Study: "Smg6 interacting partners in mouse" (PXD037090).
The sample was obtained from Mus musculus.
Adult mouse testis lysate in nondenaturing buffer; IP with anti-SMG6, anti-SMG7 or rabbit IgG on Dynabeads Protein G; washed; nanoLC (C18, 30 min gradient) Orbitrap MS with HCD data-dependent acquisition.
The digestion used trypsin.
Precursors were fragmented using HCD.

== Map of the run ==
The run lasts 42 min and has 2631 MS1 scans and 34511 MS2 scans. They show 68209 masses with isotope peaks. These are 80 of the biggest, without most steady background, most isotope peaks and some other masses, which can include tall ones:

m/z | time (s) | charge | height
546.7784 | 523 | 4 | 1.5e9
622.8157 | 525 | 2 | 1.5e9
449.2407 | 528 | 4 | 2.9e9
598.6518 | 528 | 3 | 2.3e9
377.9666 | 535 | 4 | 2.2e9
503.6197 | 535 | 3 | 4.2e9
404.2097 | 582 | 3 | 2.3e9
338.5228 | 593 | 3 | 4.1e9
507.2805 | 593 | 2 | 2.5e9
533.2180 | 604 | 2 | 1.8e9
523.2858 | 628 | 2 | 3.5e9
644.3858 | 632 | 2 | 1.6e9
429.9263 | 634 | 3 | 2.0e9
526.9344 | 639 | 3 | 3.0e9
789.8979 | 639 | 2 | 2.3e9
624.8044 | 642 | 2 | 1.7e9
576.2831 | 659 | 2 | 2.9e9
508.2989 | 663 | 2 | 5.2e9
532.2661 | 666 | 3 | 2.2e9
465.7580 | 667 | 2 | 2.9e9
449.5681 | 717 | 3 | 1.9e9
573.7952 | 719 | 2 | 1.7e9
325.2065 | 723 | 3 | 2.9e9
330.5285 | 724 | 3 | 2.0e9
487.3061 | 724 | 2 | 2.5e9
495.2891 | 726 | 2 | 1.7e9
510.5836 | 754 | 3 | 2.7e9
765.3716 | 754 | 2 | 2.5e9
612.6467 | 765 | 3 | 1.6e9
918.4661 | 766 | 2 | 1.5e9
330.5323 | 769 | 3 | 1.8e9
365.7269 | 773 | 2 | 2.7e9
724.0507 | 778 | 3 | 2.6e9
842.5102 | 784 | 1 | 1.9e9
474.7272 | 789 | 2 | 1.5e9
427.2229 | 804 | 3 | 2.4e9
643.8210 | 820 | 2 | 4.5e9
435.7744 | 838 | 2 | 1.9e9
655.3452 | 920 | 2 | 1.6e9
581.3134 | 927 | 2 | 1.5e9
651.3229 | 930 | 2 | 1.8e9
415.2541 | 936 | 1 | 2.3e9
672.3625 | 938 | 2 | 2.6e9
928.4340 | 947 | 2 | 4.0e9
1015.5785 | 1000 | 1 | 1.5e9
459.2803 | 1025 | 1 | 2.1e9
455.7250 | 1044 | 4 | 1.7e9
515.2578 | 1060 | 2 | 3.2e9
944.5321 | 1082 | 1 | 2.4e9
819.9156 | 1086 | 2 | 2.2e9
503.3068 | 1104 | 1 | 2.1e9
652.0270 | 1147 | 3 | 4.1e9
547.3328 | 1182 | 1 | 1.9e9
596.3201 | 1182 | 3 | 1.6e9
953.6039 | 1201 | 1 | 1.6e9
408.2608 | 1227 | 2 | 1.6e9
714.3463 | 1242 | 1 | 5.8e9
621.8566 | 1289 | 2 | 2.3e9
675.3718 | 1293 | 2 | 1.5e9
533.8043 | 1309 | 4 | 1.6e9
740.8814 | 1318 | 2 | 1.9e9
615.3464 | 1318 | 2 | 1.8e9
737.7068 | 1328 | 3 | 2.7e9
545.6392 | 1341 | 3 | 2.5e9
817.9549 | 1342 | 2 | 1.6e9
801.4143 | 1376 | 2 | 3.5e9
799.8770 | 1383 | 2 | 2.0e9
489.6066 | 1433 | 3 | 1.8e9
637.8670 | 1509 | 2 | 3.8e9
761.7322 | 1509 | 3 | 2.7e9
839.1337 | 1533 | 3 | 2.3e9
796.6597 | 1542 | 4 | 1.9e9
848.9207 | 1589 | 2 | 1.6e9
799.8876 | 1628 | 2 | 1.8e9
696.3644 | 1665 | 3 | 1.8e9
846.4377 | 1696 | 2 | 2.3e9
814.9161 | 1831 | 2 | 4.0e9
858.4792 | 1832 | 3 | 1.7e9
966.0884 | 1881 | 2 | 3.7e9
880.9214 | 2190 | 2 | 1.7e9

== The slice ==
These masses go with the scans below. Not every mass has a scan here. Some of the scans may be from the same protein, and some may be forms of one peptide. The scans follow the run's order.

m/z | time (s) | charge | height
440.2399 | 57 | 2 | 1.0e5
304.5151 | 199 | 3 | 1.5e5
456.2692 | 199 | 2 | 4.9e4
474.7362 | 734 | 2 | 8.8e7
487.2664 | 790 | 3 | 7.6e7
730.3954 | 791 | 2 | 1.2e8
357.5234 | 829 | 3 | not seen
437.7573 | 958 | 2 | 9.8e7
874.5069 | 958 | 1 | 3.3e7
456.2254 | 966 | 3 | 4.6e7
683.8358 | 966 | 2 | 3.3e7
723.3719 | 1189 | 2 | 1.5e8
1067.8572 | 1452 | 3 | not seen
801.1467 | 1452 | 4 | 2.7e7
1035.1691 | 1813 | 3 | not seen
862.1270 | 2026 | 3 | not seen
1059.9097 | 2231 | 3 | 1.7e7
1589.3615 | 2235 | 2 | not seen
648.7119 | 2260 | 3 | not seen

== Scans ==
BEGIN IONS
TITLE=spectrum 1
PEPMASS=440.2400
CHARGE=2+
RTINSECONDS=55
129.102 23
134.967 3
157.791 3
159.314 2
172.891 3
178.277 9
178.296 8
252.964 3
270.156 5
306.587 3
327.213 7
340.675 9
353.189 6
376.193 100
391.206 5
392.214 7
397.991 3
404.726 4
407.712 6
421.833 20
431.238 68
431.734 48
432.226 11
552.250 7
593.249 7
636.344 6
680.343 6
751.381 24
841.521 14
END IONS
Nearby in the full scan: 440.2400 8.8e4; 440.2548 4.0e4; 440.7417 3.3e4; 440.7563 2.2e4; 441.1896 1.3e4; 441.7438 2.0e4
Leading candidate: unknown

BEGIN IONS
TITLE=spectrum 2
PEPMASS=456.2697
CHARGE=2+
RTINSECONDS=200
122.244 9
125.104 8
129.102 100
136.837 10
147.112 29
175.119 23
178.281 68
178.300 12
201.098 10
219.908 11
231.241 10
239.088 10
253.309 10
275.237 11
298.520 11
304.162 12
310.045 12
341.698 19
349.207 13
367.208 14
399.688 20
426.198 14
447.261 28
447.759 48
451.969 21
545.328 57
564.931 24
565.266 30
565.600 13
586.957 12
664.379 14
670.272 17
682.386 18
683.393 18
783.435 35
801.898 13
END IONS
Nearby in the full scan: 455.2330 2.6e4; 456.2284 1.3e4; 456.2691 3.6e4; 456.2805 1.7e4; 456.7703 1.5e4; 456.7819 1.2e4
Leading candidate: KTHPVTTK, almost certain
From: L-lactate dehydrogenase (Ldhal6b, Q8BVP2)
Assigned peaks: y1-H2O = 129.10, y1 = 147.11, y6^2+ = 341.70, y3 = 349.21, b3 = 367.21, prec-H2O^2+ = 447.26, prec-NH3^2+ = 447.76, y5 = 545.33, b6 = 664.38, y6 = 682.39, y7 = 783.44

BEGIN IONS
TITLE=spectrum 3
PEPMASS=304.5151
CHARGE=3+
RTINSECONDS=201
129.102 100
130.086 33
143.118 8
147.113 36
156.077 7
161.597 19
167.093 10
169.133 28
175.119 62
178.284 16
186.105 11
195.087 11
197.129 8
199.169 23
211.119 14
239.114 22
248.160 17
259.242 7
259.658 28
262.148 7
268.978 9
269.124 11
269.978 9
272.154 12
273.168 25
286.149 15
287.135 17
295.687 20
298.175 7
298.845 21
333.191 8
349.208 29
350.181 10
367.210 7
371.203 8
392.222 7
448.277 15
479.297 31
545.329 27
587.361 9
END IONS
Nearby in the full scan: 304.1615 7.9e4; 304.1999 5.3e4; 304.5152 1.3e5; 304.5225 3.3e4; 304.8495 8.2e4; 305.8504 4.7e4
The same neutral mass as scan 2, in a different charge state and at about the same time. The peaks in common include that scan's b3, y1, y3 and y5.
Leading candidate: KTHPVTTK, almost certain
From: L-lactate dehydrogenase (Ldhal6b, Q8BVP2)
Assigned peaks: y1-H2O = 129.10, y1-NH3 = 130.09, y1 = 147.11, y2 = 248.16, y5^2+ = 273.17, internal PVT = 298.18, y3 = 349.21, b3-NH3 = 350.18, b3 = 367.21, y7^2+ = 392.22, y4 = 448.28, y5 = 545.33

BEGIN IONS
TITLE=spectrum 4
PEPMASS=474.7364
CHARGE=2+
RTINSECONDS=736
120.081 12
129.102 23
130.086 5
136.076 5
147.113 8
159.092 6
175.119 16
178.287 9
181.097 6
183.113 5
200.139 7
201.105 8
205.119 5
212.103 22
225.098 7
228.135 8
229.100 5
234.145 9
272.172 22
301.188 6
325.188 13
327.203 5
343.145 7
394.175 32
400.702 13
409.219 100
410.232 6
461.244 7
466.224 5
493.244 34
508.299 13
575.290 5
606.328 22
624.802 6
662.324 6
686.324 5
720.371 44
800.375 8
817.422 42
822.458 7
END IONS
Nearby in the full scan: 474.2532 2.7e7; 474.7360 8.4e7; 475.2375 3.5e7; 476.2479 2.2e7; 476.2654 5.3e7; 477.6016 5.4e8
Leading candidate: MPNIVC(cam)SK, almost certain
From: L-lactate dehydrogenase (Ldhal6b, Q8BVP2)
Assigned peaks: y1-H2O = 129.10, y1-NH3 = 130.09, y1 = 147.11, internal NI-CO = 200.14, a2 = 201.11, internal PN = 212.10, internal NI = 228.14, b2 = 229.10, y2 = 234.15, internal PNI = 325.19, internal NIV = 327.20, b3 = 343.15, y3 = 394.18, y7-NH3^2+ = 400.70, y7^2+ = 409.22, prec-NH3^2+ = 466.22, y4 = 493.24, y5 = 606.33, y6 = 720.37, y7 = 817.42

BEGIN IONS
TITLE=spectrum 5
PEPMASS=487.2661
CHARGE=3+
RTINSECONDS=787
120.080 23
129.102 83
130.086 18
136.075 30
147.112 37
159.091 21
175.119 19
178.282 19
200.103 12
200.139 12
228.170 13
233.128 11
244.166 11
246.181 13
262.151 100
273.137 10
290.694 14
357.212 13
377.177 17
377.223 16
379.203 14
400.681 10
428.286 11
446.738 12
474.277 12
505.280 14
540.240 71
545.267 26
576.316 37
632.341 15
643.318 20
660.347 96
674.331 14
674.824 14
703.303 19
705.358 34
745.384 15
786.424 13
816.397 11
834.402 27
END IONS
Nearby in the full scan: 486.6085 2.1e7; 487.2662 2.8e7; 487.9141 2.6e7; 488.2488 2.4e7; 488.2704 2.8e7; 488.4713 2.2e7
Leading candidate: VKLSPTEEAQMVK, almost certain
From: L-lactate dehydrogenase (Ldhal6b, Q8BVP2)
Assigned peaks: y1-H2O = 129.10, y1-NH3 = 130.09, y1 = 147.11, b2 = 228.17, y2 = 246.18, y3 = 377.22, b4 = 428.29, y4 = 505.28, y5 = 576.32, y6 = 705.36, y7-H2O = 816.40, y7 = 834.40
Likely also present: FLRENPYYDSR [z=3] - y1 = 175.12, y2 = 262.15, y3 = 377.18, y4 = 540.24, b5 = 660.35, y5 = 703.30

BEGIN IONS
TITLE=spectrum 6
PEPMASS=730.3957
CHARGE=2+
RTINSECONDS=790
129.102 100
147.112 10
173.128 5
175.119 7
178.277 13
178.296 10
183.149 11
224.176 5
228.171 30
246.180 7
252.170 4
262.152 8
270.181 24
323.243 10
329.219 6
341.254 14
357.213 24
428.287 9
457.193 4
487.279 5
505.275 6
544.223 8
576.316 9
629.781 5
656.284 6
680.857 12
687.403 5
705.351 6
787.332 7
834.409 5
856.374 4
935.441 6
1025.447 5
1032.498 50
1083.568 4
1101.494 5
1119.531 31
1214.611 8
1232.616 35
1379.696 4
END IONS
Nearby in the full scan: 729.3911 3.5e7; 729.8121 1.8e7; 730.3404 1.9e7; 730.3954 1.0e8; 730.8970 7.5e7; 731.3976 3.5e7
Same neutral mass as scan 5, in a different charge state and at about the same time. Shared peaks include scan 5's b2, b4, y1, y2, y4, y5, y6 and y7.
Leading candidate: VKLSPTEEAQMVK, almost certain
From: L-lactate dehydrogenase (Ldhal6b, Q8BVP2)
Assigned peaks: y1-H2O = 129.10, y1 = 147.11, b2 = 228.17, y2 = 246.18, b3-H2O = 323.24, internal KLS = 329.22, b3 = 341.25, b4 = 428.29, internal PTEE = 457.19, y4 = 505.28, y5 = 576.32, internal PTEEAQ = 656.28, y12^2+ = 680.86, y6 = 705.35, y7 = 834.41, y8 = 935.44, y9 = 1032.50, b10 = 1083.57, y10 = 1119.53, b11 = 1214.61, y11 = 1232.62

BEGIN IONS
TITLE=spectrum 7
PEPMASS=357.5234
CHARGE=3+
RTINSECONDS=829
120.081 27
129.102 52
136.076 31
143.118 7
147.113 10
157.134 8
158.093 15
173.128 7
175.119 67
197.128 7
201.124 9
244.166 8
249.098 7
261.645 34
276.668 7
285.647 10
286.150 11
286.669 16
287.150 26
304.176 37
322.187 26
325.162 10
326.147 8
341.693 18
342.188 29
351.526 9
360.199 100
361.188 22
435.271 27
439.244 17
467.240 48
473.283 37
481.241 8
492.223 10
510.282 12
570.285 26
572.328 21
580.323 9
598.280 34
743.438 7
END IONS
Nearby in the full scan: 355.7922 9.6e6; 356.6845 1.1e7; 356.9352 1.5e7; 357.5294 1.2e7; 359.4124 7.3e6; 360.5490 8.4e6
Leading candidate: FRYMLGQR, almost certain
From: L-lactate dehydrogenase (Ldhal6b, Q8BVP2)
Assigned peaks: imm. F = 120.08, imm. Y = 136.08, y1-NH3 = 158.09, y1 = 175.12, y2-NH3 = 286.15, b2-NH3 = 287.15, b2 = 304.18, y3-H2O = 342.19, y3 = 360.20, a3 = 439.24, b3 = 467.24, y4 = 473.28, a4 = 570.29, b4 = 598.28

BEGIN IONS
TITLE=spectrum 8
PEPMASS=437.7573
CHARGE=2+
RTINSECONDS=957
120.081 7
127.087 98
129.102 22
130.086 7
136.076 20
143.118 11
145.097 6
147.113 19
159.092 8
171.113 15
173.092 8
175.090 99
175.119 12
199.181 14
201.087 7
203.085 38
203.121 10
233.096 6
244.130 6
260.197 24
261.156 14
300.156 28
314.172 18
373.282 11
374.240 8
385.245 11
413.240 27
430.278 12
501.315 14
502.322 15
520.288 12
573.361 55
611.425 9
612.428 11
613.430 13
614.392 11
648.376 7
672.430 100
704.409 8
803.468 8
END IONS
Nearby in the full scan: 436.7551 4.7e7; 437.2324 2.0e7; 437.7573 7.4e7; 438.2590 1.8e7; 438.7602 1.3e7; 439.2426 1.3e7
Leading candidate: AMVAEIIK, almost certain
From: L-lactate dehydrogenase (Ldhal6b, Q8BVP2)
Assigned peaks: y1-H2O = 129.10, y1-NH3 = 130.09, internal VA-CO = 143.12, y1 = 147.11, internal VA = 171.11, internal AE-CO = 173.09, a2 = 175.09, internal AE = 201.09, b2 = 203.09, y2 = 260.20, internal VAE = 300.16, internal AEI = 314.17, y3 = 373.28, internal VAEI = 413.24, y4 = 502.32, y5 = 573.36, y6 = 672.43, y7 = 803.47

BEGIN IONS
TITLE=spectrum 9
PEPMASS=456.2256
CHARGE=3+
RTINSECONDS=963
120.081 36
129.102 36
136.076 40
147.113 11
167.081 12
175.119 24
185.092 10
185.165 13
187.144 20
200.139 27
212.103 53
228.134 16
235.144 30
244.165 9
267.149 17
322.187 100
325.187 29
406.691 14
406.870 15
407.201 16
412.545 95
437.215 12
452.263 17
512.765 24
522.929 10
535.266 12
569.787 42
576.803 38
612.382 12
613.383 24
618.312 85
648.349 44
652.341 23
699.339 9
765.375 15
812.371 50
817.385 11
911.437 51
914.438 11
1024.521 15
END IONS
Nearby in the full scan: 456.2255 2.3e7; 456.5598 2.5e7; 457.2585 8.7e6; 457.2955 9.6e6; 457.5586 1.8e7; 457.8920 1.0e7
Relative to scan 4, this peptide measures about 418.20 Da heavier. Shifted by that mass, divided by the ion's charge: that scan's y2 to 652.34 (y5 here), y3 to 812.37 (y6 here), y4 to 911.44 (y7 here), y5 to 1024.52 (y8 here), y7^2+ to 618.31 (y10^2+ here).
Leading candidate: MPNIVC(cam)SKDFR, almost certain
From: L-lactate dehydrogenase (Ldhal6b, Q8BVP2)
Assigned peaks: imm. F = 120.08, y1 = 175.12, internal NI-CO = 200.14, internal PN = 212.10, internal NI = 228.13, y2 = 322.19, internal PNI = 325.19, y6^2+ = 406.69, y10^3+ = 412.55, y3 = 437.22, y8^2+ = 512.77, y9^2+ = 569.79, y10^2+ = 618.31, y5 = 652.34, y6 = 812.37, y7 = 911.44, y8 = 1024.52

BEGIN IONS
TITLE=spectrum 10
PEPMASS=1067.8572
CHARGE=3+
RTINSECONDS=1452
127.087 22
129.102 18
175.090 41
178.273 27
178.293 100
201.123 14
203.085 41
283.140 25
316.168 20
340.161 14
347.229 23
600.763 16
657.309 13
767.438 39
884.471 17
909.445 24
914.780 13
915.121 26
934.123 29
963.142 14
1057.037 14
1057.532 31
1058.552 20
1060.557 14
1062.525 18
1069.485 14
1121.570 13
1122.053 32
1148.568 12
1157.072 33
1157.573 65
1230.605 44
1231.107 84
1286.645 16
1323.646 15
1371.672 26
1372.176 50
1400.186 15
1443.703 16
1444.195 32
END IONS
Leading candidate: AMLSGPGQFAENETNEVNFREIPSHVLSK, highly likely
From: Elongin-C (Eloc, P83940)
Assigned peaks: y1-H2O = 129.10, a2 = 175.09, b2 = 203.09, internal PGQ = 283.14, b3 = 316.17, internal GPGQ = 340.16, y3 = 347.23, y7 = 767.44, y18^2+ = 1057.04, y18^2+ M+1 = 1057.53, y19^2+ = 1121.57, y20-NH3^2+ = 1148.57, y20^2+ = 1157.07, y20^2+ M+1 = 1157.57, y21^2+ = 1230.61, y21^2+ M+1 = 1231.11, y24^2+ = 1371.67, y24^2+ M+1 = 1372.18, y25^2+ = 1400.19, y26^2+ = 1443.70, y26^2+ M+1 = 1444.20

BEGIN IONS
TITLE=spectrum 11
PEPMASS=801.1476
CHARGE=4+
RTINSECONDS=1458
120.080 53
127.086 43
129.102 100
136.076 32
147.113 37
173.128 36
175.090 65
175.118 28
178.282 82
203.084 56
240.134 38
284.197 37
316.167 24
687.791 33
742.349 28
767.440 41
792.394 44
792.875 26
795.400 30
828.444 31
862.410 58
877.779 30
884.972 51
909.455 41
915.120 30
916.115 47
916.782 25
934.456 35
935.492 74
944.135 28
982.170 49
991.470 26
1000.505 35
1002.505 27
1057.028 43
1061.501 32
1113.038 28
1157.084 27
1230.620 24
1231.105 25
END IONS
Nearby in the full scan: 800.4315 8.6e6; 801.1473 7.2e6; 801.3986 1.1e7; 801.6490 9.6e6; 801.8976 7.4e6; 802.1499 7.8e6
Same neutral mass as scan 10, at another charge and at about the same time. Recurring here: scan 10's b2, b3, y7, y18^2+, y20^2+ and y21^2+.
Leading candidate: AMLSGPGQFAENETNEVNFREIPSHVLSK, highly likely
From: Elongin-C (Eloc, P83940)
Assigned peaks: imm. F = 120.08, y1-H2O = 129.10, y1 = 147.11, a2 = 175.09, b2 = 203.08, b3 = 316.17, b8 = 742.35, y7 = 767.44, y15^2+ = 884.97, y16^2+ = 935.49, y27^3+ = 1000.51, y18^2+ = 1057.03, y19-NH3^2+ = 1113.04, y20^2+ = 1157.08, y21^2+ = 1230.62

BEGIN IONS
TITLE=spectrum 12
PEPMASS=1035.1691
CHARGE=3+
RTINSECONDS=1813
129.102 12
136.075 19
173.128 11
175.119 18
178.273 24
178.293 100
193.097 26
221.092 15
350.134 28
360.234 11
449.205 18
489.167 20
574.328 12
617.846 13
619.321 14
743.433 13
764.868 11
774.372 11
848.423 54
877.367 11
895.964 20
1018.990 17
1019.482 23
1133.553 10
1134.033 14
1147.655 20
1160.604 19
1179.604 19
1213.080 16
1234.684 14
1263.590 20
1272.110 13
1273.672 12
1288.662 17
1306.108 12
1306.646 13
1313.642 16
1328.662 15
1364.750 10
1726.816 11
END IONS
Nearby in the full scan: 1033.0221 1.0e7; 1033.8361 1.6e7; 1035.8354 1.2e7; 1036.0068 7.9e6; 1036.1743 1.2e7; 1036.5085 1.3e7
Leading candidate: unknown

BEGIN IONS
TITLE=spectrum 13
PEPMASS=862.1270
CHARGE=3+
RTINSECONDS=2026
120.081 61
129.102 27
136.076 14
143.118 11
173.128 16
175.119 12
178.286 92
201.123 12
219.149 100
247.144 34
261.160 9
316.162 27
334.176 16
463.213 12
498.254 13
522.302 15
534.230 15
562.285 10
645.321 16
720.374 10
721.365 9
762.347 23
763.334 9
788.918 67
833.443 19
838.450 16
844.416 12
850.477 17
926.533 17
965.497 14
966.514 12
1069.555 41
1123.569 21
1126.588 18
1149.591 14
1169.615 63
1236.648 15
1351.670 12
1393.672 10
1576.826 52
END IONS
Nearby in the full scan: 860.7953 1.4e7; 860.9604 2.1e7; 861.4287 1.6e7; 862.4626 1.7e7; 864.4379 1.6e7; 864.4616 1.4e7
Leading candidate: FVSISDLFVPKDLGTDSQIFISR, almost certain
From: Rab GDP dissociation inhibitor beta (Gdi2, Q61598)
Assigned peaks: imm. F = 120.08, internal SI-CO = 173.13, y1 = 175.12, internal SI = 201.12, a2 = 219.15, b2 = 247.14, internal LF = 261.16, b3-H2O = 316.16, b3 = 334.18, y4 = 522.30, y10^2+ = 562.29, y14^2+ = 788.92, y7-NH3 = 833.44, y15^2+ = 838.45, y7 = 850.48, y8 = 965.50, y19^2+ = 1069.56, y10 = 1123.57, y21^2+ = 1169.62, y11 = 1236.65, y12 = 1351.67, y14 = 1576.83

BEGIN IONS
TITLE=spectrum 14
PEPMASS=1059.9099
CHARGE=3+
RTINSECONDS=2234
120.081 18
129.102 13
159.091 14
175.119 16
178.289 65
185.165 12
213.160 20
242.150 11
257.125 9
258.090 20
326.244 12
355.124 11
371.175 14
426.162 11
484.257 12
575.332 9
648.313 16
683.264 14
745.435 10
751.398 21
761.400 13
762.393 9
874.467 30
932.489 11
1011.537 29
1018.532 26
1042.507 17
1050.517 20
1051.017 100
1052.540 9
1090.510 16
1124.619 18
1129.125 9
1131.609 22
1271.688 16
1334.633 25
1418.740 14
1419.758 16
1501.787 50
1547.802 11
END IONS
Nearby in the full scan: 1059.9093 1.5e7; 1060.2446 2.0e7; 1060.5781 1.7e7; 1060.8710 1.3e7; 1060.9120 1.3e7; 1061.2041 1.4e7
Leading candidate: IQGLYGIKEEVFLSVPC(cam)ILGESGISDIIK, about even
From: L-lactate dehydrogenase (Ldhal6b, Q8BVP2), if the peptide is right
Assigned peaks: imm. F = 120.08, y1-H2O = 129.10, b2 = 242.15, internal PC(cam)I = 371.18, internal PC(cam)IL = 484.26, y5 = 575.33, b7 = 745.44, y14^2+ = 751.40, y10 = 1018.53, b10 = 1131.61, y14 = 1501.79

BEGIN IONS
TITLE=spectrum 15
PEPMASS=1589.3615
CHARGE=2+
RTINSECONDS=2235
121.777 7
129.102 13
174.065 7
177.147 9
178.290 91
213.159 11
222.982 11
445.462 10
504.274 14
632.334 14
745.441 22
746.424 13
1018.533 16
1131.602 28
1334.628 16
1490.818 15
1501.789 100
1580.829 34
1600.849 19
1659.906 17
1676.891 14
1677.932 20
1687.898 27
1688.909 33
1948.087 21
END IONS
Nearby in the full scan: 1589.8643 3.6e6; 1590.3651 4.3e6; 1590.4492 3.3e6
Leading candidate: IQGLYGIKEEVFLSVPC(cam)ILGESGISDIIK, highly likely
From: L-lactate dehydrogenase (Ldhal6b, Q8BVP2)
Assigned peaks: y1-H2O = 129.10, b6 = 632.33, y7 = 745.44, y10 = 1018.53, b10 = 1131.60, b13 = 1490.82, y14 = 1501.79, prec-NH3^2+ = 1580.83, y15 = 1600.85, b15-NH3 = 1659.91, b15 = 1676.89, y16 = 1687.90, y16 M+1 = 1688.91

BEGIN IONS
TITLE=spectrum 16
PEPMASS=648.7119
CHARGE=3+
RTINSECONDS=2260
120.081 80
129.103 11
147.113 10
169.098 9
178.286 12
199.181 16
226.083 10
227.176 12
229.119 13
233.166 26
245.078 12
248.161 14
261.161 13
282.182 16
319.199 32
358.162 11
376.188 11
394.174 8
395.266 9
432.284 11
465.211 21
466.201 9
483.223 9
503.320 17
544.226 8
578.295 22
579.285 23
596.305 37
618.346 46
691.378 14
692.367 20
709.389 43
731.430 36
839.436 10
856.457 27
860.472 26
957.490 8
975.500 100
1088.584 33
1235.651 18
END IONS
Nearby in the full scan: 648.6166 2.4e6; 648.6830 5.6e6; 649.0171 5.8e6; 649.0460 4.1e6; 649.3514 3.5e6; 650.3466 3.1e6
Leading candidate: IIVVSNPVDILTFVTWK, about even
From: L-lactate dehydrogenase (Ldhal6b, Q8BVP2), if the peptide is right
Assigned peaks: imm. F = 120.08, y1-H2O = 129.10, y1 = 147.11, a2 = 199.18, b2 = 227.18

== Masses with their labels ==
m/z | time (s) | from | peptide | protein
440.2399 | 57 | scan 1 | unlabelled | -
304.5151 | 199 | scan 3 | KTHPVTTK | Ldhal6b
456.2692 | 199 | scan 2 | KTHPVTTK | Ldhal6b
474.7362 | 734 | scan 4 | MPNIVC(cam)SK | Ldhal6b
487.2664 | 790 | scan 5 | VKLSPTEEAQMVK | Ldhal6b
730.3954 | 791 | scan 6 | VKLSPTEEAQMVK | Ldhal6b
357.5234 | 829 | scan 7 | FRYMLGQR | Ldhal6b
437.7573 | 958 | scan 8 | AMVAEIIK | Ldhal6b
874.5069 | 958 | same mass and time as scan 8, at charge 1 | AMVAEIIK | Ldhal6b
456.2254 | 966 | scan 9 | MPNIVC(cam)SKDFR | Ldhal6b
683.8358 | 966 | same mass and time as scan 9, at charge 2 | MPNIVC(cam)SKDFR | Ldhal6b
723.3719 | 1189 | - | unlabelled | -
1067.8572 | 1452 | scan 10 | AMLSGPGQFAENETNEVNFREIPSHVLSK | Eloc
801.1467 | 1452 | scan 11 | AMLSGPGQFAENETNEVNFREIPSHVLSK | Eloc
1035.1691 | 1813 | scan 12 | unlabelled | -
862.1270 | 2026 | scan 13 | FVSISDLFVPKDLGTDSQIFISR | Gdi2
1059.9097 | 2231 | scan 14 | IQGLYGIKEEVFLSVPC(cam)ILGESGISDIIK (uncertain) | Ldhal6b, if the peptide is right
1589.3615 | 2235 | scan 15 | IQGLYGIKEEVFLSVPC(cam)ILGESGISDIIK | Ldhal6b
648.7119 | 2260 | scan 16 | IIVVSNPVDILTFVTWK (uncertain) | Ldhal6b, if the peptide is right

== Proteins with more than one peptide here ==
- Scans 2, 3, 4, 5, 6, 7, 8, 9 and 15: 7 peptides of L-lactate dehydrogenase (Ldhal6b, Q8BVP2). These scans cover residues 124-134, 169-176, 220-227 and 319-368 of its 382 residues. Scans 14 and 16 may belong here too.